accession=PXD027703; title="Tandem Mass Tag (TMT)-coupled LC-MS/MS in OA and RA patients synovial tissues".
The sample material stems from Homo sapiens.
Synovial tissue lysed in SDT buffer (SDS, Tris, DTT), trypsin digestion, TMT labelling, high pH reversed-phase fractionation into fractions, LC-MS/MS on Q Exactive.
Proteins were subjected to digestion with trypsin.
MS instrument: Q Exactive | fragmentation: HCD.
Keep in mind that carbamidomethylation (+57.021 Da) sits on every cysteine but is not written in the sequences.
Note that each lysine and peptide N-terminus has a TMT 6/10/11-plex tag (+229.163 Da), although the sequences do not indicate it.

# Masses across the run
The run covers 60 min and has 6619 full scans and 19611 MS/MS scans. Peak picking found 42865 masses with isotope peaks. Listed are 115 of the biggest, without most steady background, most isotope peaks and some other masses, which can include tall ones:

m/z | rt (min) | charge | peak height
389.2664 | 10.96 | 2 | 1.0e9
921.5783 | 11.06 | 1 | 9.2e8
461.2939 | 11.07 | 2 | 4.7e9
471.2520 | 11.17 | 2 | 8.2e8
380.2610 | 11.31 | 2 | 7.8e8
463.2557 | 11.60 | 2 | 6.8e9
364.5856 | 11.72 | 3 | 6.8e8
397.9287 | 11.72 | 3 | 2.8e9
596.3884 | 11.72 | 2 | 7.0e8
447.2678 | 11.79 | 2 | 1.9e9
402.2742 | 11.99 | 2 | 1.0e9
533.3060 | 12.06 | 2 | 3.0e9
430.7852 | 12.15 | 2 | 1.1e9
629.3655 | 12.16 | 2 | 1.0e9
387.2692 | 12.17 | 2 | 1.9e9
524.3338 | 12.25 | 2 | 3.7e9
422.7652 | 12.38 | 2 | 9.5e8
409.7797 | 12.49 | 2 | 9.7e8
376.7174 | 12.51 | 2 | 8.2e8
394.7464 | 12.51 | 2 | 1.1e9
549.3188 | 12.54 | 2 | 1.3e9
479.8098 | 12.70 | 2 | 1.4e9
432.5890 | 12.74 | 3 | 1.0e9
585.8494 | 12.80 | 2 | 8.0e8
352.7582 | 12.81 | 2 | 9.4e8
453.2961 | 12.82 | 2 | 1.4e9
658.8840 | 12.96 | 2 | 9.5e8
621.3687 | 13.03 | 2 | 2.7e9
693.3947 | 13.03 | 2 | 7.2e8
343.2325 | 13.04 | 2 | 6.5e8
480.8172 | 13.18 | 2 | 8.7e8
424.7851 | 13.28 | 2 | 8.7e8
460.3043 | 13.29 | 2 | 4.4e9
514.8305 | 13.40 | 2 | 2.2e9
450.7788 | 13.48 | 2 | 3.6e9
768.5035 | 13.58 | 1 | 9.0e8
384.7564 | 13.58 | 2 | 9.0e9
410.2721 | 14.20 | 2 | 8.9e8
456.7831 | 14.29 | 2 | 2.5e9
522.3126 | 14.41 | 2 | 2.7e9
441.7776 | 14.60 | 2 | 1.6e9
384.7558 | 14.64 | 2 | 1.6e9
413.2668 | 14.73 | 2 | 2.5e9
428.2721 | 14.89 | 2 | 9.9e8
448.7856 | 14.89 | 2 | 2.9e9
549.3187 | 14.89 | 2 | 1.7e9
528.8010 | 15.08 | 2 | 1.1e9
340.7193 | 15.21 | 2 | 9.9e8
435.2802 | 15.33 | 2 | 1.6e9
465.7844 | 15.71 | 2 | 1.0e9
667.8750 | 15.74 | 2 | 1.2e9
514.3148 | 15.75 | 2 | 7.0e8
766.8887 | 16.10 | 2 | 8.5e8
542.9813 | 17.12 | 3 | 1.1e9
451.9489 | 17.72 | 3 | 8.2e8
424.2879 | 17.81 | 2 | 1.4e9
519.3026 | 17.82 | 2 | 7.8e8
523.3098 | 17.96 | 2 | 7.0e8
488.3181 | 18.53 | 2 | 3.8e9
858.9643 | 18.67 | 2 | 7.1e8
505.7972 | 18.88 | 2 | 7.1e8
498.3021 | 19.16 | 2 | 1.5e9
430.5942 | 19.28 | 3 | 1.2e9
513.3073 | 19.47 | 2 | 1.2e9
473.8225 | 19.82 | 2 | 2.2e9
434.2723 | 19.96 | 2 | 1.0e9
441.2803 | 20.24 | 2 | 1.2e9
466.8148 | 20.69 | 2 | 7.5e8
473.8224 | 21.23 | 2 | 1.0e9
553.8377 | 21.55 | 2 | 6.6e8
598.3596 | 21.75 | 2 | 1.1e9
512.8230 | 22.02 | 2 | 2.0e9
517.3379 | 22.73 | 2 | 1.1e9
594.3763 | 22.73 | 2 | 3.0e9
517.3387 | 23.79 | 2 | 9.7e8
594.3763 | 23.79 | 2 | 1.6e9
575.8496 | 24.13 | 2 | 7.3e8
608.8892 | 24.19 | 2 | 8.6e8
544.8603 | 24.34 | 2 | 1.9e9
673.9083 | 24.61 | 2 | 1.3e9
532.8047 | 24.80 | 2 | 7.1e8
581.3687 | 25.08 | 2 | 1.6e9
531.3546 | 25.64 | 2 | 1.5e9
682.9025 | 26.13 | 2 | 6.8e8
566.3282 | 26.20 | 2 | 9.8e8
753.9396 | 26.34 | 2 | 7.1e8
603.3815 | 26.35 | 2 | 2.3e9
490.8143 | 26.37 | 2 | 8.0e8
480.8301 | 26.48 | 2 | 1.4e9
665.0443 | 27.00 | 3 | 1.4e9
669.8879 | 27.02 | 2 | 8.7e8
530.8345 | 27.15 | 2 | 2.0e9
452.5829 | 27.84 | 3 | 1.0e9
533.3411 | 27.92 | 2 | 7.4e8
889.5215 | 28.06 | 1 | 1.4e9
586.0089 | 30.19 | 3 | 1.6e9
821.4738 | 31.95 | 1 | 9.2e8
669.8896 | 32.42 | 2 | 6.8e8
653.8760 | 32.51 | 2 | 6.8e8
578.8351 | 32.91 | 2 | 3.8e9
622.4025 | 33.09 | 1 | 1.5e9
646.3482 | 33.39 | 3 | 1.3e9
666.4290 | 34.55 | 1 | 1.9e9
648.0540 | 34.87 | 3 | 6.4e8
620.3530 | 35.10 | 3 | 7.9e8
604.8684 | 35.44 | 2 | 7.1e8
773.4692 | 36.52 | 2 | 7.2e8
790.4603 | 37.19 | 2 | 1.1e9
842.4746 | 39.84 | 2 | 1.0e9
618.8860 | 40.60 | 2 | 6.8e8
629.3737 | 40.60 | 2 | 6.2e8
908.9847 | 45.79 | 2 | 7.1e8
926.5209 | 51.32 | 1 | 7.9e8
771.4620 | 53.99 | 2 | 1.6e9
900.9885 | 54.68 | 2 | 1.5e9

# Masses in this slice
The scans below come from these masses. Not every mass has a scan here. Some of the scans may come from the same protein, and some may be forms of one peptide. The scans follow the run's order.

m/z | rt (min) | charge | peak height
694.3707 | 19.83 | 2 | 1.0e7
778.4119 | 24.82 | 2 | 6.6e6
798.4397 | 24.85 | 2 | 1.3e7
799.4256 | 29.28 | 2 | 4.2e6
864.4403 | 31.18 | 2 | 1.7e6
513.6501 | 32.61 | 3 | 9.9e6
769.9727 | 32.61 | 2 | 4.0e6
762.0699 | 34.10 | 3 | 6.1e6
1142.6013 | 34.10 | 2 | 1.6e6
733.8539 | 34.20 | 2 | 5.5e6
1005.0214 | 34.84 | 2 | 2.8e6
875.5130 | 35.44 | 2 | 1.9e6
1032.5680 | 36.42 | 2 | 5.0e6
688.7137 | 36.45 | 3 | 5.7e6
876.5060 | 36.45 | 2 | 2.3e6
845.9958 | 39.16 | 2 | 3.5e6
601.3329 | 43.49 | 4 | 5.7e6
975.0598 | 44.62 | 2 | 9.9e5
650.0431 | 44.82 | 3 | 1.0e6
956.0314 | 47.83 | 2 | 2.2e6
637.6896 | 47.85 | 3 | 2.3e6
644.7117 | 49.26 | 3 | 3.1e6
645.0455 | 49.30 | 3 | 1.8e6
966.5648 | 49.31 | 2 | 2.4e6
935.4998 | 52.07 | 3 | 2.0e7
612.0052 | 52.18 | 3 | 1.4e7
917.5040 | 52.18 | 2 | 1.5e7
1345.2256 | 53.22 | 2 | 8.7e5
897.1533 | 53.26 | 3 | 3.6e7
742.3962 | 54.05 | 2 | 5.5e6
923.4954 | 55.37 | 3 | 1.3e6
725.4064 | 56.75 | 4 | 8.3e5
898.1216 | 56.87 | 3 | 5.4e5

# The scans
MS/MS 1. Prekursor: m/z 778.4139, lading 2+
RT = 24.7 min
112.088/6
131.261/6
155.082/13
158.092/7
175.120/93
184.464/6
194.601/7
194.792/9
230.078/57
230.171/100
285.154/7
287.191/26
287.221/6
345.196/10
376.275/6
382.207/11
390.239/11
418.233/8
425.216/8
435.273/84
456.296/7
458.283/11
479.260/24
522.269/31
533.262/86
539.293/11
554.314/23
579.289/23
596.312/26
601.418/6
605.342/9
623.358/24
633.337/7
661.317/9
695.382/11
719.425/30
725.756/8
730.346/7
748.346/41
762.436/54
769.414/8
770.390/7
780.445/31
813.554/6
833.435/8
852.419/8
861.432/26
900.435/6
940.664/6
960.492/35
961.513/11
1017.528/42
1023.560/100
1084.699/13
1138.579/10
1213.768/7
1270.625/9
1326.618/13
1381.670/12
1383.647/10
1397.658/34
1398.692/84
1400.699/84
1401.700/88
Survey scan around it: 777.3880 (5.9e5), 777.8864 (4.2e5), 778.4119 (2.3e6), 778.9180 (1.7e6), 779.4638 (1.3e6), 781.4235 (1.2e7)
Proposed peptides:
  GMDGASIVGPP(ox)GPR - 70%
  other - 30%
Matched peaks: y_1 175.12, y_5 539.29, y_6 596.31, y_7 695.38, y_11 1023.56, y_12 1138.58, b_1 287.19, b_2 418.23, b_3 533.26, b_5 661.32, b_6 748.35, b_7 861.43, b_8 960.49, b_9 1017.53, y_1-NH3 158.09, y_4-NH3 425.22, y_5-NH3 522.27, y_6-NH3 579.29, b_6-H2O 730.35, a_2 390.24, a_7 833.44, precursor-H2O(2+) 769.41, immonium R-NH3 112.09, tag ion 230.17

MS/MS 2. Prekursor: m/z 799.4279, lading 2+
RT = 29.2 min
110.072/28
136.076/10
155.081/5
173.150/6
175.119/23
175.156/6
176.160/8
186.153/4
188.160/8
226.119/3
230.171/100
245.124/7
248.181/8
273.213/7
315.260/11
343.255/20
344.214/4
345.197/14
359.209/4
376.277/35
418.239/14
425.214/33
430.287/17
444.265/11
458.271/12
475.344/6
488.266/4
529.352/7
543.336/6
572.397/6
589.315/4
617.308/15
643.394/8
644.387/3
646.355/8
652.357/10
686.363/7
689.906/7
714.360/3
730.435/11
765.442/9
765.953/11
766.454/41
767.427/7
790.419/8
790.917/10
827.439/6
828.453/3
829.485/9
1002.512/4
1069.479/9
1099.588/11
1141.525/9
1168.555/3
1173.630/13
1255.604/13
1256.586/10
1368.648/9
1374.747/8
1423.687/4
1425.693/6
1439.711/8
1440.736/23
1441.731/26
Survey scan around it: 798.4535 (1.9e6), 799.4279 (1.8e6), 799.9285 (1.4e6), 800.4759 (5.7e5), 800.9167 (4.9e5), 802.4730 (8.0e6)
Proposed peptides:
  LSVNSVTAGDYSR - 99%
Matched peaks: y_1 175.12, y_3 425.21, y_10 1069.48, y_11 1168.56, y_12 1255.60, b_1 343.26, b_2 430.29, b_3 529.35, b_4 643.39, b_5 730.44, b_6 829.49, b_10 1173.63, y_2-NH3 245.12, a_1 315.26, precursor-H2O(2+) 790.42, precursor-NH3(2+) 790.92, immonium Y 136.08, tag ion 230.17

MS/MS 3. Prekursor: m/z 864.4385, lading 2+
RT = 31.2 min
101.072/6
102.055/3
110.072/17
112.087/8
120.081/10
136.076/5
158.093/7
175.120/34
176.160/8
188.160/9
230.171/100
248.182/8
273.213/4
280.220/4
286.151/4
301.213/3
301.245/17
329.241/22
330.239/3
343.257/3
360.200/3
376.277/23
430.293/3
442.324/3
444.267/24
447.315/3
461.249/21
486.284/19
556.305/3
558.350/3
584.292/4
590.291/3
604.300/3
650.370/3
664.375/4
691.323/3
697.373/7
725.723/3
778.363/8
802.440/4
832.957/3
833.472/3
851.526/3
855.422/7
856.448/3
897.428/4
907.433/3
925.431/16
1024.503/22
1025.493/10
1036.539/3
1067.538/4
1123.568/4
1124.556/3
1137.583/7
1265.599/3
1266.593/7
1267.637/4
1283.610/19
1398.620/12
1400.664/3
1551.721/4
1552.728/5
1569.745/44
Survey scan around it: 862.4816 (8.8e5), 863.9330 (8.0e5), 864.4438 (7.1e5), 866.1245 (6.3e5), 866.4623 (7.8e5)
Proposed peptides:
  VDCSSFVIESAQR via the M+1 peak - 99%
Matched peaks: y_1 175.12, y_4 461.25, y_5 590.29, y_7 802.44, y_9 1036.54, y_10 1123.57, y_11 1283.61, y_12 1398.62, b_1 329.24, b_2 444.27, b_3 604.30, b_4 691.32, b_5 778.36, b_6 925.43, b_7 1024.50, b_8 1137.58, b_12 1552.73, y_1-NH3 158.09, y_2-NH3 286.15, y_11-H2O 1265.60, y_11-NH3 1266.59, b_6-H2O 907.43, a_1 301.25, precursor-NH3(2+) 855.42, immonium Q 101.07, immonium E 102.06, immonium R-NH3 112.09, immonium F 120.08, tag ion 230.17

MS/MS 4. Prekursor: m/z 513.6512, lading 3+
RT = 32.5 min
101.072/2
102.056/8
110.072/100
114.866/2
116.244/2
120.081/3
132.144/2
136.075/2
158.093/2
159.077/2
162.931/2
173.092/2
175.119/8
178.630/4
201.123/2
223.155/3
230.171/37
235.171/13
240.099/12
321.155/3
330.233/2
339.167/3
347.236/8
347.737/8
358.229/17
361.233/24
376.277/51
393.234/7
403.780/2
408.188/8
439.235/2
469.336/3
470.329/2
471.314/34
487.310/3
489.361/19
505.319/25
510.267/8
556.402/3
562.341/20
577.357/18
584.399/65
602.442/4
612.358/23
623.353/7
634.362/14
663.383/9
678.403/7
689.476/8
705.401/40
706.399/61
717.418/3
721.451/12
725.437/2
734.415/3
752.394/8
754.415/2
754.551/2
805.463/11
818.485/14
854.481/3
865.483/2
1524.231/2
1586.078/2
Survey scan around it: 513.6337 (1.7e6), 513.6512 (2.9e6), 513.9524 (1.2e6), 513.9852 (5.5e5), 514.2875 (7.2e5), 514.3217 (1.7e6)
Proposed peptides:
  QLLHLAEEK - 99%
Matched peaks: y_1 376.28, y_2 505.32, y_3 634.36, y_4 705.40, y_5 818.49, b_1 358.23, b_2 471.31, b_3 584.40, b_4 721.45, b_4(2+) 361.23, y_2-H2O 487.31, a_1 330.23, a_3 556.40, immonium Q 101.07, immonium E 102.06, immonium H 110.07, tag ion 230.17

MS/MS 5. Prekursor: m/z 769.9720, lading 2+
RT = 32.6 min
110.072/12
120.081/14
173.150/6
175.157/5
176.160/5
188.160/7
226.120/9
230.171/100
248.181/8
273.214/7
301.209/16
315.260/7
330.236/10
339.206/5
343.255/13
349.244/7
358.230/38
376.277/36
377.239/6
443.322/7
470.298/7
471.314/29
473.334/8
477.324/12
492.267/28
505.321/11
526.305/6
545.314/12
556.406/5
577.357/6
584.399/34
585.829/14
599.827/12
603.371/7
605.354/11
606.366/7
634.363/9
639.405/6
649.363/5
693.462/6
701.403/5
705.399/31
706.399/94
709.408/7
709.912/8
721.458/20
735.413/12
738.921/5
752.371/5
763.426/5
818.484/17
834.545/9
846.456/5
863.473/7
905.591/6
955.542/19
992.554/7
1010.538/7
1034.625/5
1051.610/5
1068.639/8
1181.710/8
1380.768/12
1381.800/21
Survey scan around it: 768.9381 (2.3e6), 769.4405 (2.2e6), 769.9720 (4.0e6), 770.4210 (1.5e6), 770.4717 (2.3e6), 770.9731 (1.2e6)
Same neutral mass as scan 4, in a different charge state and at about the same time. Shared peaks include that scan's b_2, b_3, b_4, y_1, y_2, y_3, y_4 and y_5.
Proposed peptides:
  QLLHLAEEK - 99%
Matched peaks: y_1 376.28, y_2 505.32, y_3 634.36, y_4 705.40, y_5 818.48, y_6 955.54, y_8 1181.71, b_1 358.23, b_2 471.31, b_3 584.40, b_4 721.46, b_5 834.55, b_7 1034.63, y_7-NH3 1051.61, y_7-NH3(2+) 526.31, a_1 330.24, a_2 443.32, a_3 556.41, a_4 693.46, immonium H 110.07, tag ion 230.17

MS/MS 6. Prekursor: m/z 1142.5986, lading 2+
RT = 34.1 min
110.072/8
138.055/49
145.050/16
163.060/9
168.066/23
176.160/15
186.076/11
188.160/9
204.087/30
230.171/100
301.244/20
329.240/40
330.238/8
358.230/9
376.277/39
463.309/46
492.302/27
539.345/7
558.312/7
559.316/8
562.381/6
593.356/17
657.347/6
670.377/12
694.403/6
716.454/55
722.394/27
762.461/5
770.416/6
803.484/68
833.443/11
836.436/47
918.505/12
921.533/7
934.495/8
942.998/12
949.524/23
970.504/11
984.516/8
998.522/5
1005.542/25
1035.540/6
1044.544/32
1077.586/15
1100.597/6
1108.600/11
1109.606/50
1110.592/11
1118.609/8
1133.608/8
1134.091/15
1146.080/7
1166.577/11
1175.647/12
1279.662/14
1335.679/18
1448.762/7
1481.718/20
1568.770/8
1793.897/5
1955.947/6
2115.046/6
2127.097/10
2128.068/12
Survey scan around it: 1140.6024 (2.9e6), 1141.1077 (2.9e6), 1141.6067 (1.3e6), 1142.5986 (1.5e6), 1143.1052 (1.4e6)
Proposed peptides:
  VYTENICGLSDSPGVSK - 99%
Matched peaks: y_1 376.28, y_2 463.31, y_3 562.38, y_5 716.45, y_6 803.48, y_7 918.51, y_8 1005.54, y_10 1175.65, y_11 1335.68, y_12 1448.76, y_16 1955.95, b_1 329.24, b_2 492.30, b_3 593.36, b_4 722.39, b_5 836.44, b_6 949.52, b_8 1166.58, b_9 1279.66, b_11 1481.72, b_12 1568.77, a_1 301.24, a_4 694.40, precursor-H2O(2+) 1133.61, precursor-NH3(2+) 1134.09, tag ion 230.17

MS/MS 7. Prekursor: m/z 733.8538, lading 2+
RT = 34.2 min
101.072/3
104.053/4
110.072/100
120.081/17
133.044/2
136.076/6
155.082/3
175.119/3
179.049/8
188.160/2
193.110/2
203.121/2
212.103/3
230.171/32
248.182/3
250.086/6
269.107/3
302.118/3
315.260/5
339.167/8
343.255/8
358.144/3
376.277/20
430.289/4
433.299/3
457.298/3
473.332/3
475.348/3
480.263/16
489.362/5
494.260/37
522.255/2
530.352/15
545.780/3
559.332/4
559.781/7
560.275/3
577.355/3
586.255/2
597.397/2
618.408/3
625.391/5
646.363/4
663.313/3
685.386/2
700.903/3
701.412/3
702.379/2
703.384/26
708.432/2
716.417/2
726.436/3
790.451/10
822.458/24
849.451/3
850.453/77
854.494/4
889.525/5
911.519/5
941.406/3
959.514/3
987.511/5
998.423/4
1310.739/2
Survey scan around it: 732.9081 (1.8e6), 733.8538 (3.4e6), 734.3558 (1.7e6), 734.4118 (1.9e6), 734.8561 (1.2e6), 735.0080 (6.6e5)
Proposed peptides:
  LSESGFHMVAC - 99%
Matched peaks: y_1 179.05, y_2 250.09, b_1 343.26, b_2 430.29, b_3 559.33, b_4 646.36, b_5 703.38, b_6 850.45, b_7 987.51, b_7(2+) 494.26, b_8(2+) 559.78, a_1 315.26, a_6 822.46, a_7 959.51, internal HM 269.11, immonium M 104.05, immonium H 110.07, immonium F 120.08, immonium C(cam) 133.04, tag ion 230.17

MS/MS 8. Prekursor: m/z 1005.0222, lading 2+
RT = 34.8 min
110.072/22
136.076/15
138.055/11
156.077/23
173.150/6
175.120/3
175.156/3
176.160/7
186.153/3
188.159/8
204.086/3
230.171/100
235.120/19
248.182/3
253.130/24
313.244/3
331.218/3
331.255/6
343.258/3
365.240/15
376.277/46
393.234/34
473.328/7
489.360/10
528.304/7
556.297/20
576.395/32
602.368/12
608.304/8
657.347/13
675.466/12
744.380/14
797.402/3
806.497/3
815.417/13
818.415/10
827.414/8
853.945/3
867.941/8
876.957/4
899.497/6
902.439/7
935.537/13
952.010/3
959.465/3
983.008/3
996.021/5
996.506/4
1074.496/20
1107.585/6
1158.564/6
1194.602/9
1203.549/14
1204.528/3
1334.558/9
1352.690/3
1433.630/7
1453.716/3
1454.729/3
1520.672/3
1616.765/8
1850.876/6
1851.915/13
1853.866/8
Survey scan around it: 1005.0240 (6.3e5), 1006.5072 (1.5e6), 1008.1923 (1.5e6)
Proposed peptides:
  YYTSASGDEMVSLK - 99%
Matched peaks: y_1 376.28, y_2 489.36, y_3 576.40, y_4 675.47, y_5 806.50, y_6 935.54, y_8 1107.59, y_9 1194.60, y_11 1352.69, y_12 1453.72, b_1 393.23, b_2 556.30, b_3 657.35, b_4 744.38, b_5 815.42, b_6 902.44, b_7 959.47, b_8 1074.50, b_9 1203.55, b_10 1334.56, b_11 1433.63, b_12 1520.67, b_5-H2O 797.40, a_1 365.24, a_2 528.30, precursor-H2O(2+) 996.02, precursor-NH3(2+) 996.51, immonium Y 136.08, tag ion 230.17, y_12 M+1 1454.73

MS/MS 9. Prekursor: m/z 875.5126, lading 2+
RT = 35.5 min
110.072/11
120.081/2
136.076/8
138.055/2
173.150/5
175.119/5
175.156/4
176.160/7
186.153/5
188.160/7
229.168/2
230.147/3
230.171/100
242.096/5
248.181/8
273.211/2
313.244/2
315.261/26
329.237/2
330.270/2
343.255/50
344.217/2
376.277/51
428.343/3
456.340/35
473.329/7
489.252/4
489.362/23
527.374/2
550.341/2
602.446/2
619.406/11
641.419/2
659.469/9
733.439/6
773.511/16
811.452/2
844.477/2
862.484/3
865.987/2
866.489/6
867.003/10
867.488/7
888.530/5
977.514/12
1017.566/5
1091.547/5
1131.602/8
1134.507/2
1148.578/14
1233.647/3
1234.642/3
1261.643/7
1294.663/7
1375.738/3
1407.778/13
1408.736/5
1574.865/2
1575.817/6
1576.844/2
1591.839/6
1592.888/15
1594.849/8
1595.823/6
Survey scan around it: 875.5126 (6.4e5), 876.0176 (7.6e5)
Proposed peptides:
  IIYNEDNGIIK - 99%
Matched peaks: y_1 376.28, y_2 489.36, y_3 602.45, y_4 659.47, y_5 773.51, y_6 888.53, y_7 1017.57, y_8 1131.60, y_9 1294.66, y_10 1407.78, b_1 343.26, b_2 456.34, b_3 619.41, b_4 733.44, b_5 862.48, b_6 977.51, b_7 1091.55, b_8 1148.58, b_9 1261.64, b_5-H2O 844.48, a_1 315.26, a_2 428.34, precursor-H2O(2+) 866.49, precursor-NH3(2+) 867.00, immonium Y 136.08, tag ion 230.17

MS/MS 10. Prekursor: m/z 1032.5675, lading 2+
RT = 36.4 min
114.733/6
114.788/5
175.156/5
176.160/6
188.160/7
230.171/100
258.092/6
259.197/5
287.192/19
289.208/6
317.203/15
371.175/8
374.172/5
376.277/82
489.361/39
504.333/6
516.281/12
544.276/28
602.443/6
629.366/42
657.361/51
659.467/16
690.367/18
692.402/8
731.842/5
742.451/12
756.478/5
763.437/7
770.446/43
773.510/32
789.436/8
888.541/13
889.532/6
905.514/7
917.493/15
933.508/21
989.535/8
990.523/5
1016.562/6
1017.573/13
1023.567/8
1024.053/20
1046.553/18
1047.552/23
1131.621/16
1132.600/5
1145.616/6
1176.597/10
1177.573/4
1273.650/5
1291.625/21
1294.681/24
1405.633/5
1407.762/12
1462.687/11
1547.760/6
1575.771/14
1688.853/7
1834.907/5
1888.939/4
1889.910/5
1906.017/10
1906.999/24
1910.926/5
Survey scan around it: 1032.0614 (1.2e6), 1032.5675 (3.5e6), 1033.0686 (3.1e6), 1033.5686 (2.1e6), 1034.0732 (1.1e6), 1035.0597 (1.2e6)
Against scan 9, this peptide measures about 314.11 Da heavier. Shared peaks include scan 9's y_3, y_4, y_5, y_6, y_7, y_8, y_9 and y_10. Shifted by that mass: that scan's b_1 to 657.36 (b_4 here), b_2 to 770.45 (b_5 here), b_3 to 933.51 (b_6 here), b_4 to 1047.55 (b_7 here), b_5 to 1176.60 (b_8 here).
Proposed peptides:
  GPCIIYNEDNGIIK - 99%
Matched peaks: y_1 376.28, y_2 489.36, y_3 602.44, y_4 659.47, y_5 773.51, y_6 888.54, y_7 1017.57, y_8 1131.62, y_9 1294.68, y_10 1407.76, b_1 287.19, b_3 544.28, b_4 657.36, b_5 770.45, b_6 933.51, b_7 1047.55, b_8 1176.60, b_9 1291.63, b_11 1462.69, b_12 1575.77, b_13 1688.85, y_5-NH3 756.48, a_1 259.20, a_3 516.28, a_4 629.37, a_5 742.45, a_6 905.51, precursor-H2O(2+) 1023.57, precursor-NH3(2+) 1024.05, internal PC 258.09, internal PCI 371.18, tag ion 230.17

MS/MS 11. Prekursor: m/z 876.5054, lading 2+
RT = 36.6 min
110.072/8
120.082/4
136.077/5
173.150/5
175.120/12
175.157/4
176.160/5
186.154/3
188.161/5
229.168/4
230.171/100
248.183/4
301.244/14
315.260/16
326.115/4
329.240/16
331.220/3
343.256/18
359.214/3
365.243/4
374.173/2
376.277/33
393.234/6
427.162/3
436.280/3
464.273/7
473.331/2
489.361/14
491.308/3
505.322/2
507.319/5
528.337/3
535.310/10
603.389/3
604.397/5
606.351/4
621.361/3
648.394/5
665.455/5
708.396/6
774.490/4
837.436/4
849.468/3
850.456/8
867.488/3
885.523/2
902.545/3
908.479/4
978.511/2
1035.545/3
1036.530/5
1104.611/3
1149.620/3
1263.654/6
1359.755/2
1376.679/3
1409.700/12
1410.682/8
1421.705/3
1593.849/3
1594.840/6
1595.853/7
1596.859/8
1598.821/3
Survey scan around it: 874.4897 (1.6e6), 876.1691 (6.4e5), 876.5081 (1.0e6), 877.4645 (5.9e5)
Proposed peptides:
  YAALSDQGLDIK - 99%
Matched peaks: y_1 376.28, y_2 489.36, y_3 604.40, y_5 774.49, y_6 902.55, y_8 1104.61, y_11 1359.76, b_1 393.23, b_2 464.27, b_3 535.31, b_4 648.39, b_6 850.46, b_7 978.51, b_8 1035.55, b_10 1263.65, y_6-NH3 885.52, a_1 365.24, a_2 436.28, a_3 507.32, precursor-H2O(2+) 867.49, immonium Y 136.08, tag ion 230.17

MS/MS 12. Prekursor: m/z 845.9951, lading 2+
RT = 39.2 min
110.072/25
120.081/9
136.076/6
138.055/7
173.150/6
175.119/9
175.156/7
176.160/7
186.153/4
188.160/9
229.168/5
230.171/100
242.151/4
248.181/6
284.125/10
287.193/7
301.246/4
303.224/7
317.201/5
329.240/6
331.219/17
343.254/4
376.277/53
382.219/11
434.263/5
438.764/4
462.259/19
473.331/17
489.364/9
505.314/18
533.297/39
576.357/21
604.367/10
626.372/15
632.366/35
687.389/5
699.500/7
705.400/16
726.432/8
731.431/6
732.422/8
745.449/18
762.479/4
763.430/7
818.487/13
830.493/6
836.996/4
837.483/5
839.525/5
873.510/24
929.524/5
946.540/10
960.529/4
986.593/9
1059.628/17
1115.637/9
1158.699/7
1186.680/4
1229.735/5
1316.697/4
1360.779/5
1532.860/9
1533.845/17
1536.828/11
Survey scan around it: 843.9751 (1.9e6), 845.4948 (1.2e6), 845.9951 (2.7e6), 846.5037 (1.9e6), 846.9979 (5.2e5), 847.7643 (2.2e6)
Proposed peptides:
  TMAVLQIEAEK - 99%
Matched peaks: y_1 376.28, y_3 576.36, y_4 705.40, y_5 818.49, y_6 946.54, y_7 1059.63, y_8 1158.70, y_9 1229.74, y_10 1360.78, b_1 331.22, b_2 462.26, b_3 533.30, b_4 632.37, b_5 745.45, b_6 873.51, b_7 986.59, b_8 1115.64, b_9 1186.68, y_4-H2O 687.39, y_6-NH3 929.52, a_1 303.22, a_2 434.26, a_4 604.37, precursor-H2O(2+) 837.00, precursor-NH3(2+) 837.48, internal LQ 242.15, tag ion 230.17

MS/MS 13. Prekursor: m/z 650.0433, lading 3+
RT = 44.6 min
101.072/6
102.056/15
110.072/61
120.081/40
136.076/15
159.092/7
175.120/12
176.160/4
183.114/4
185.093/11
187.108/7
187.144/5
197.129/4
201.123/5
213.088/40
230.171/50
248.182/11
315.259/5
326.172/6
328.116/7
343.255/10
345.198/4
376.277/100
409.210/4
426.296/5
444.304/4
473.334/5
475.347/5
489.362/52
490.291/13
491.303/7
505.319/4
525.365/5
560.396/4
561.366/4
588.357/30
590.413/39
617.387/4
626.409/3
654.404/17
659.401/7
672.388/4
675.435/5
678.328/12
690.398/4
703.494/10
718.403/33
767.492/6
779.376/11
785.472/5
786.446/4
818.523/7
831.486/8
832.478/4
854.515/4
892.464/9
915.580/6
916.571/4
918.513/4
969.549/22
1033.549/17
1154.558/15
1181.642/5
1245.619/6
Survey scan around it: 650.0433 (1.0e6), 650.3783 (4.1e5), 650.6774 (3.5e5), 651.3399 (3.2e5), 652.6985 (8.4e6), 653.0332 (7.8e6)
Proposed peptides:
  LM(ox)VEISDPDLTLK - 99%
Matched peaks: y_1 376.28, y_2 489.36, y_3 590.41, y_4 703.49, y_5 818.52, y_6 915.58, b_1 343.26, b_2 490.29, b_4 718.40, b_5 831.49, b_6 918.51, b_7 1033.55, b_9 1245.62, b_2-CH4SO 426.30, b_3-CH4SO 525.37, b_4-CH4SO 654.40, b_5-CH4SO 767.49, b_7-CH4SO 969.55, a_1 315.26, a_3 561.37, internal PDL 326.17, internal DPD 328.12, immonium E 102.06, tag ion 230.17

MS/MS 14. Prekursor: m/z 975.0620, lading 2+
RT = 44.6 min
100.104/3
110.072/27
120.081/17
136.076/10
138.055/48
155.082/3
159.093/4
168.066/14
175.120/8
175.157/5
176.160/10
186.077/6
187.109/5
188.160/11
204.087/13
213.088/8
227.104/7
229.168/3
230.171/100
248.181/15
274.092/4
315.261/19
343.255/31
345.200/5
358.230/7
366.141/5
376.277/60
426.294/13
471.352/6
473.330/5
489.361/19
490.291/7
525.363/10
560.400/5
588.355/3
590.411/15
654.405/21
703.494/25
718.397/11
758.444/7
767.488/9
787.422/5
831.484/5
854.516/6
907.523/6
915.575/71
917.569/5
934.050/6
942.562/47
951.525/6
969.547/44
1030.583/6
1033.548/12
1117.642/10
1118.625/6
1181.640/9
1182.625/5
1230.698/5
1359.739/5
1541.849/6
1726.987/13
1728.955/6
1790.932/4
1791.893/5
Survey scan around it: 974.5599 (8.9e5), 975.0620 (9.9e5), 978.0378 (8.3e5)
Proposed peptides:
  LM(ox)VEISDPDLTLK via the M+1 peak - 99%
Matched peaks: y_1 376.28, y_2 489.36, y_3 590.41, y_4 703.49, y_6 915.58, y_7 1030.58, y_8 1117.64, y_9 1230.70, y_10 1359.74, b_1 343.26, b_2 490.29, b_4 718.40, b_5 831.48, b_7 1033.55, y_2-H2O 471.35, b_2-CH4SO 426.29, b_3-CH4SO 525.36, b_4-CH4SO 654.41, b_5-CH4SO 767.49, b_6-CH4SO 854.52, b_7-CH4SO 969.55, a_1 315.26, precursor-CH4SO(2+) 942.56, tag ion 230.17

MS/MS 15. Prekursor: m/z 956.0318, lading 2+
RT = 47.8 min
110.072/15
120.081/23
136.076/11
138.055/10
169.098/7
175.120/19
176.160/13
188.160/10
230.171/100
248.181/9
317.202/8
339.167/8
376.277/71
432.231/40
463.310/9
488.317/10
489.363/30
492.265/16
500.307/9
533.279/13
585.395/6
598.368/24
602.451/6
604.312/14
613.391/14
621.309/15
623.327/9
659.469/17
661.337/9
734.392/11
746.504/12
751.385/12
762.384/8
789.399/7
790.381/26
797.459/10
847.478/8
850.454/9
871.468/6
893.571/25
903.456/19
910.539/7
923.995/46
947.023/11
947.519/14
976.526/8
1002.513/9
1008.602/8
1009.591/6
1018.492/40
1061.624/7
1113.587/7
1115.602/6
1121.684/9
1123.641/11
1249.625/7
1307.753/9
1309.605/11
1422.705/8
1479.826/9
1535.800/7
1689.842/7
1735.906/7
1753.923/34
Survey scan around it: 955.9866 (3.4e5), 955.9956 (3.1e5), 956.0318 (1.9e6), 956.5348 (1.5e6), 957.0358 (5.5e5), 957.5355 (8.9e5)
Proposed peptides:
  SDTAGELDFSGLLK - 99%
Matched peaks: y_1 376.28, y_2 489.36, y_3 602.45, y_4 659.47, y_5 746.50, y_6 893.57, y_7 1008.60, y_8 1121.68, y_10 1307.75, y_12 1479.83, b_1 317.20, b_2 432.23, b_3 533.28, b_4 604.31, b_5 661.34, b_6 790.38, b_7 903.46, b_8 1018.49, b_11 1309.61, b_12 1422.71, b_13 1535.80, a_6 762.38, precursor-H2O(2+) 947.02, precursor-NH3(2+) 947.52, immonium F 120.08, tag ion 230.17

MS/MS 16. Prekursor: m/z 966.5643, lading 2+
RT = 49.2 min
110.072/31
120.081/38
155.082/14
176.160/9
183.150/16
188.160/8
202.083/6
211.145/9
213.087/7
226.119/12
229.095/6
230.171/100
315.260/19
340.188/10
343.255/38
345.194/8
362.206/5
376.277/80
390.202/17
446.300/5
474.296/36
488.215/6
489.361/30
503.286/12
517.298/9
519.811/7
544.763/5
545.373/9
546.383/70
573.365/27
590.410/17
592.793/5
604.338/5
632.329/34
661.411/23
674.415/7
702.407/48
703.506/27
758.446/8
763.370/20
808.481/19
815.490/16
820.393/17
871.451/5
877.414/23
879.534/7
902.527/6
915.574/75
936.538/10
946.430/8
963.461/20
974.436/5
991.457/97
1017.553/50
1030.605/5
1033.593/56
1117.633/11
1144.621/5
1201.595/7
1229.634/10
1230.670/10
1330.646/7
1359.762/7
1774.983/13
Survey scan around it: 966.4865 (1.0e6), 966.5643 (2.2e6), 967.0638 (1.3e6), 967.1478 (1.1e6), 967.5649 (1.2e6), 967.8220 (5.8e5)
Relative to scan 13, the neutral mass is about 15.99 Da lighter. Shared peaks include scan 13's b_1, y_1, y_2, y_3 and y_6. Shifted by that mass: scan 13's b_2 to 474.30, b_4 to 702.41, b_5 to 815.49, b_6 to 902.53, b_7 to 1017.55.
Proposed peptides:
  LMVEISDPDLTLK - 99%
Matched peaks: y_1 376.28, y_2 489.36, y_3 590.41, y_6 915.57, y_7 1030.61, y_8 1117.63, y_10 1359.76, b_1 343.26, b_2 474.30, b_3 573.37, b_4 702.41, b_5 815.49, b_6 902.53, b_7 1017.55, b_9 1229.63, a_1 315.26, a_2 446.30, a_3 545.37, a_4 674.42, tag ion 230.17

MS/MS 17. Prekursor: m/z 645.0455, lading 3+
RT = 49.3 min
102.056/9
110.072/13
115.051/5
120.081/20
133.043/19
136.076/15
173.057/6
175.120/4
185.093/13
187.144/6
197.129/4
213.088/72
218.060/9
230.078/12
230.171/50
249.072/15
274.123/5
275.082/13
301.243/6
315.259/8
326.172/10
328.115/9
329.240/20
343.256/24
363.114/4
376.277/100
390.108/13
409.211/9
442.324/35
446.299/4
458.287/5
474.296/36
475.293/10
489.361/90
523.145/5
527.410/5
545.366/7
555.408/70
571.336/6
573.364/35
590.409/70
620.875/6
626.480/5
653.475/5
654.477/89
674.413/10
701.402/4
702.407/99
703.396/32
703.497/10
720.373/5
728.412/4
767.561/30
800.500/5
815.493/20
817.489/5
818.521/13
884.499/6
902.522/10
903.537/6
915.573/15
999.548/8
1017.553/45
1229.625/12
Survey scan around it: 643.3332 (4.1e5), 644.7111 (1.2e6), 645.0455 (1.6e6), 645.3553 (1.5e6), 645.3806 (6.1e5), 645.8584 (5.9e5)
Proposed peptides:
  LMVEISDPDLTLK via the M+1 peak - 99%
Matched peaks: y_1 376.28, y_2 489.36, y_3 590.41, y_4 703.50, y_5 818.52, y_6 915.57, y_6(2+) 458.29, b_1 343.26, b_2 474.30, b_3 573.36, b_4 702.41, b_5 815.49, b_6 902.52, b_7 1017.55, b_9 1229.63, b_7-H2O 999.55, a_1 315.26, a_2 446.30, a_3 545.37, a_4 674.41, internal DP-CO 185.09, internal DP 213.09, internal PDL 326.17, internal DPD 328.12, immonium E 102.06, tag ion 230.17

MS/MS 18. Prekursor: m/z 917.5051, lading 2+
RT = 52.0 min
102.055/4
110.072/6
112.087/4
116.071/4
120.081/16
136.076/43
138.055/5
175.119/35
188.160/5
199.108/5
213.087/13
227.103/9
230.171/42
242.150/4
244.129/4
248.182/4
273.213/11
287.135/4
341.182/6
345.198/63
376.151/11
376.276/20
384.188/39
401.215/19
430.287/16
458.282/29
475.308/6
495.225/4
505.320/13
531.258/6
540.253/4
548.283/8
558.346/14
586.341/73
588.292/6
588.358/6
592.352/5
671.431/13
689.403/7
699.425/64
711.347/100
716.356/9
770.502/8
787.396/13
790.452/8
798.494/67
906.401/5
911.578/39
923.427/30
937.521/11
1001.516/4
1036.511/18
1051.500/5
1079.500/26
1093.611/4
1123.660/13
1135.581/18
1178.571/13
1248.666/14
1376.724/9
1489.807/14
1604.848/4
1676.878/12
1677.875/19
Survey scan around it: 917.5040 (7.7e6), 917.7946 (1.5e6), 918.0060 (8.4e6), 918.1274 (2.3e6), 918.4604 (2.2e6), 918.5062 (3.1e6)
Proposed peptides:
  DLQLVLPDYFPER - 99%
Matched peaks: y_1 175.12, y_3 401.22, y_4 548.28, y_5 711.35, y_7 923.43, y_8 1036.51, y_9 1135.58, y_10 1248.67, y_11 1376.72, y_12 1489.81, b_1 345.20, b_2 458.28, b_3 586.34, b_4 699.43, b_5 798.49, b_6 911.58, b_8 1123.66, y_2-NH3 287.14, y_3-NH3 384.19, y_4-NH3 531.26, y_7-NH3 906.40, a_2 430.29, a_3 558.35, a_4 671.43, a_5 770.50, internal PE-CO 199.11, internal PD 213.09, internal PE 227.10, internal LQ 242.15, internal PDY 376.15, immonium E 102.06, immonium R-NH3 112.09, immonium F 120.08, immonium Y 136.08, tag ion 230.17

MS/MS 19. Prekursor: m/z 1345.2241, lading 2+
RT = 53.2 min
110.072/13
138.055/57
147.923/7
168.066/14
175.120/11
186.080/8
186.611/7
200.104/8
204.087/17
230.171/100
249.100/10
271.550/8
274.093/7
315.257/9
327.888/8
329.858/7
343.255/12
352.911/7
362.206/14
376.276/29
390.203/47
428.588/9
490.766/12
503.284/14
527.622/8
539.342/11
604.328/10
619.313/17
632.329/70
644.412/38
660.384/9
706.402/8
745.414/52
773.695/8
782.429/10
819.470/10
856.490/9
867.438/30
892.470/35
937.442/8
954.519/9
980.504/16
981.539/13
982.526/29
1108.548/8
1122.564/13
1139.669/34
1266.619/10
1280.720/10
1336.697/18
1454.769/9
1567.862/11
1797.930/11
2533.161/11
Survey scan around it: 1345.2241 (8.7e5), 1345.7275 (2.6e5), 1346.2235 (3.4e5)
Proposed peptides:
  CLELFTELAEDKENYK - 99%
Matched peaks: y_1 376.28, y_2 539.34, y_4 782.43, y_5 1139.67, y_8 1454.77, y_9 1567.86, y_11 1797.93, b_1 390.20, b_2 503.28, b_3 632.33, b_4 745.41, b_5 892.47, b_7 1122.56, b_12(2+) 954.52, a_1 362.21, a_3 604.33, precursor-NH3(2+) 1336.70, tag ion 230.17

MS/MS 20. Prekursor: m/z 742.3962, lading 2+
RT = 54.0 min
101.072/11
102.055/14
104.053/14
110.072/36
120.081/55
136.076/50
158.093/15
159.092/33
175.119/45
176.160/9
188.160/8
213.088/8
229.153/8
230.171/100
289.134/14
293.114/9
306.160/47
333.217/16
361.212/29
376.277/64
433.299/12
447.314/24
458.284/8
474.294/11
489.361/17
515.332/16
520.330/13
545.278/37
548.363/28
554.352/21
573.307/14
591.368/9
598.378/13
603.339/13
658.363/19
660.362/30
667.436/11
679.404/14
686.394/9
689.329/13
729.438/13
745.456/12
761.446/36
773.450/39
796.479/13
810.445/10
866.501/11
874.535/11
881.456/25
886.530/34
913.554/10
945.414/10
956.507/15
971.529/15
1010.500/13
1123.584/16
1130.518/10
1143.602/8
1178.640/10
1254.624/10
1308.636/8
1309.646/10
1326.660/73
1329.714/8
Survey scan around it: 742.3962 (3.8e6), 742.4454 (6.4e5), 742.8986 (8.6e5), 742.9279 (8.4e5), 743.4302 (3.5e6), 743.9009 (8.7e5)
Proposed peptides:
  MIEGILYEMR - 99%
Matched peaks: y_1 175.12, y_2 306.16, y_7 881.46, y_8 1010.50, y_9 1123.58, b_1 361.21, b_2 474.29, b_3 603.34, b_4 660.36, b_5 773.45, b_6 886.53, b_8 1178.64, y_1-NH3 158.09, y_2-NH3 289.13, a_1 333.22, immonium E 102.06, immonium M 104.05, immonium Y 136.08, tag ion 230.17

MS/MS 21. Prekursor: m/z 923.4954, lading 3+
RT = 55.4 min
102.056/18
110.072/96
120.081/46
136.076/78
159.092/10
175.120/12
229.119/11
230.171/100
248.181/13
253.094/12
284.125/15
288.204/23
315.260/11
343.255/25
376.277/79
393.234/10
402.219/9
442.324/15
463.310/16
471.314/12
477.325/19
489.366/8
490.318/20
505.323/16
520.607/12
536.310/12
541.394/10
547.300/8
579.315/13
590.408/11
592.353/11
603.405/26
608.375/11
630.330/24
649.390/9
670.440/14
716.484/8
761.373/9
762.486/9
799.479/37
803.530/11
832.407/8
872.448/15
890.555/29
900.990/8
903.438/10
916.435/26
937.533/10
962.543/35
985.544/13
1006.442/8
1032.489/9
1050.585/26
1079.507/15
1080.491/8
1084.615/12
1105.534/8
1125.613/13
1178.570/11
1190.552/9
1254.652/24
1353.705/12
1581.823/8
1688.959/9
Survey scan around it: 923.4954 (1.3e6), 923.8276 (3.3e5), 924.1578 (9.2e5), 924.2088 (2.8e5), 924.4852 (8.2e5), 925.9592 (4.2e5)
Proposed peptides:
  LVVEEYYEVLDHCSSILNK - 99%
Matched peaks: y_1 376.28, y_2 490.32, y_3 603.41, y_4 716.48, y_5 803.53, y_6 890.56, y_7 1050.59, b_1 343.26, b_2 442.32, b_3 541.39, b_4 670.44, b_5 799.48, b_6 962.54, b_7 1125.61, b_8 1254.65, b_9 1353.71, b_11 1581.82, y_16-H2O(2+) 1105.53, a_1 315.26, internal VE 229.12, internal DH 253.09, immonium E 102.06, immonium H 110.07, immonium Y 136.08, tag ion 230.17
Further peaks fit a co-eluting peptide: GDLDLELVLLCK/2 at m/z 923.54, with b_2 402.22, y_2 536.31, b_4 630.33, y_3 649.39, b_7 985.54, b_8 1084.62

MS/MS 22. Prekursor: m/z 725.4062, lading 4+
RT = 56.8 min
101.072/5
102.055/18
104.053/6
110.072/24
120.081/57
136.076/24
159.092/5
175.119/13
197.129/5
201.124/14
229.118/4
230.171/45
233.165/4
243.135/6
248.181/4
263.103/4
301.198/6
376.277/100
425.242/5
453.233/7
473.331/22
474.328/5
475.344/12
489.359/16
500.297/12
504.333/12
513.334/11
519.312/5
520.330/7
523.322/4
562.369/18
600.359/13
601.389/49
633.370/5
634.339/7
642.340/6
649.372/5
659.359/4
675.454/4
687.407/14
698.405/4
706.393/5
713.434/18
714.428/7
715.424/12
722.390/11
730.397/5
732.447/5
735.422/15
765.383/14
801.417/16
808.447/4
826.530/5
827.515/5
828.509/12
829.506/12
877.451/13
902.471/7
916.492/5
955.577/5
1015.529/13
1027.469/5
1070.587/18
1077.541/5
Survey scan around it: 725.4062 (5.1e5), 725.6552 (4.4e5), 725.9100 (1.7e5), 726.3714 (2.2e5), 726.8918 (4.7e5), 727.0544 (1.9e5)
Proposed peptides:
  IQEIIEDLEAQVTLECAIPQK - 90%
Matched peaks: y_1 376.28, y_2 504.33, y_3 601.39, y_3(2+) 301.20, b_3 600.36, b_4 713.43, b_5 826.53, b_6 955.58, b_7 1070.59, immonium Q 101.07, immonium E 102.06, tag ion 230.17

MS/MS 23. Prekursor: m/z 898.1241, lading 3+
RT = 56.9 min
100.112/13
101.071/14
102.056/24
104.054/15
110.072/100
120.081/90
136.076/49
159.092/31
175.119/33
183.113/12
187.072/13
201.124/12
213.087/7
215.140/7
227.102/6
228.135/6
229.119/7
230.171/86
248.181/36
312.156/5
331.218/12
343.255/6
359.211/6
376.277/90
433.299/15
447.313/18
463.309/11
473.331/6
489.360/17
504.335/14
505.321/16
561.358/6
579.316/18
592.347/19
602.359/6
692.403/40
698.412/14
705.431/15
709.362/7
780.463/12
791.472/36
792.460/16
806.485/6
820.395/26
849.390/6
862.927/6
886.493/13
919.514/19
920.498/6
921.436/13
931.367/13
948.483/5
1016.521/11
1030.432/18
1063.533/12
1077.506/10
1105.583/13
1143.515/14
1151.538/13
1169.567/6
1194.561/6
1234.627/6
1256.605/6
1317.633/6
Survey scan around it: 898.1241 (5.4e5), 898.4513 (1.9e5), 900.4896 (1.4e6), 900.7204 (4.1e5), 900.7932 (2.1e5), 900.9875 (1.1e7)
Proposed peptides:
  FAMIVQGEEVTLLVNCEEHSR via the M+2 peak - 99%
Matched peaks: y_1 175.12, y_7 931.37, y_8 1030.43, y_9 1143.52, y_10 1256.61, b_3 579.32, b_4 692.40, b_5 791.47, b_6 919.51, b_8 1105.58, b_9 1234.63, y_14-NH3(2+) 849.39, immonium Q 101.07, immonium E 102.06, immonium M 104.05, immonium H 110.07, immonium F 120.08, tag ion 230.17

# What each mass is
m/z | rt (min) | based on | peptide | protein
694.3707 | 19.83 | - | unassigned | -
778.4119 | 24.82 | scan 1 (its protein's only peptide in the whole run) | GMDGASIVGPP(ox)GPR (uncertain) | COL15A1, if the peptide is right (rests on one peptide)
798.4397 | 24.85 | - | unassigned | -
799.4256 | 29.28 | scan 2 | LSVNSVTAGDYSR | TSN
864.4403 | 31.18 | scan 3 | VDCSSFVIESAQR via the M+1 peak | MYBPC2
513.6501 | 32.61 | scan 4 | QLLHLAEEK | HDLBP
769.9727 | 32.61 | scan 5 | QLLHLAEEK | HDLBP
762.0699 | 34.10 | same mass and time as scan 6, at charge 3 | VYTENICGLSDSPGVSK | MYBPC2
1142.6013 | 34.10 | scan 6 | VYTENICGLSDSPGVSK | MYBPC2
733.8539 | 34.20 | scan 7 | LSESGFHMVAC | KCTD12
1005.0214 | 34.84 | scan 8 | YYTSASGDEMVSLK | HSP90AA1
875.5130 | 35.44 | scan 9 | IIYNEDNGIIK | RPL4
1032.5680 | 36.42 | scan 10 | GPCIIYNEDNGIIK | RPL4
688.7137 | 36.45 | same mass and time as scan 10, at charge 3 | GPCIIYNEDNGIIK | RPL4
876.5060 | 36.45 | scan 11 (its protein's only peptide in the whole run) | YAALSDQGLDIK | PALLD (rests on one peptide)
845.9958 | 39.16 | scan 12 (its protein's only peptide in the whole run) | TMAVLQIEAEK | NDUFB5 (rests on one peptide)
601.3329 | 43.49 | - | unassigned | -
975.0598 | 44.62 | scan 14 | LM(ox)VEISDPDLTLK via the M+1 peak | MYBPC2
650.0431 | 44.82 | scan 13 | LM(ox)VEISDPDLTLK | MYBPC2
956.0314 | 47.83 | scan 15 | SDTAGELDFSGLLK | MYBPC2
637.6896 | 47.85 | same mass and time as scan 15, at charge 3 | SDTAGELDFSGLLK | MYBPC2
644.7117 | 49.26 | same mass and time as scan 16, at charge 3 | LMVEISDPDLTLK | MYBPC2
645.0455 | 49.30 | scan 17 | LMVEISDPDLTLK via the M+1 peak | MYBPC2
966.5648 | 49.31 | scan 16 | LMVEISDPDLTLK | MYBPC2
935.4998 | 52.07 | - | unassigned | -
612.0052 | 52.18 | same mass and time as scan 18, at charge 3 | DLQLVLPDYFPER | KCTD12
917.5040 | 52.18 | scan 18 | DLQLVLPDYFPER | KCTD12
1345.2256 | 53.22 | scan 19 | CLELFTELAEDKENYK | HSP90AA1
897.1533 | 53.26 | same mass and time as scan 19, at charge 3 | CLELFTELAEDKENYK | HSP90AA1
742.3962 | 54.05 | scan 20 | MIEGILYEMR | MYBPC2
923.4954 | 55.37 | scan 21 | LVVEEYYEVLDHCSSILNK | AIP
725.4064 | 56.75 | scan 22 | IQEIIEDLEAQVTLECAIPQK | HDLBP
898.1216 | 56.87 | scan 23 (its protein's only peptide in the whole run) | FAMIVQGEEVTLLVNCEEHSR via the M+2 peak | COL15A1 (rests on one peptide)

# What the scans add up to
- Scans 3, 6, 13, 14, 15, 16, 17 and 20: 5 peptides of Myosin-binding protein C, fast-type (MYBPC2, Q14324). These scans cover residues 176-189, 276-288, 598-610, 703-712 and 1006-1022 of its 1141 residues.
- Scans 4, 5 and 22: 2 peptides of Vigilin (HDLBP, Q00341). These scans cover residues 715-723 and 863-883 of its 1268 residues.
- Scans 7 and 18: 2 peptides of BTB/POZ domain-containing protein KCTD12 (KCTD12, Q96CX2). These scans cover residues 98-110 and 284-294 of its 325 residues.
- Scans 8 and 19: 2 peptides of Heat shock protein HSP 90-alpha (HSP90AA1, P07900). These scans cover residues 420-435 and 465-478 of its 732 residues.
- Scans 9 and 10: 2 peptides of Large ribosomal subunit protein uL4 (RPL4, P36578). These scans cover residues 206-219 of its 427 residues.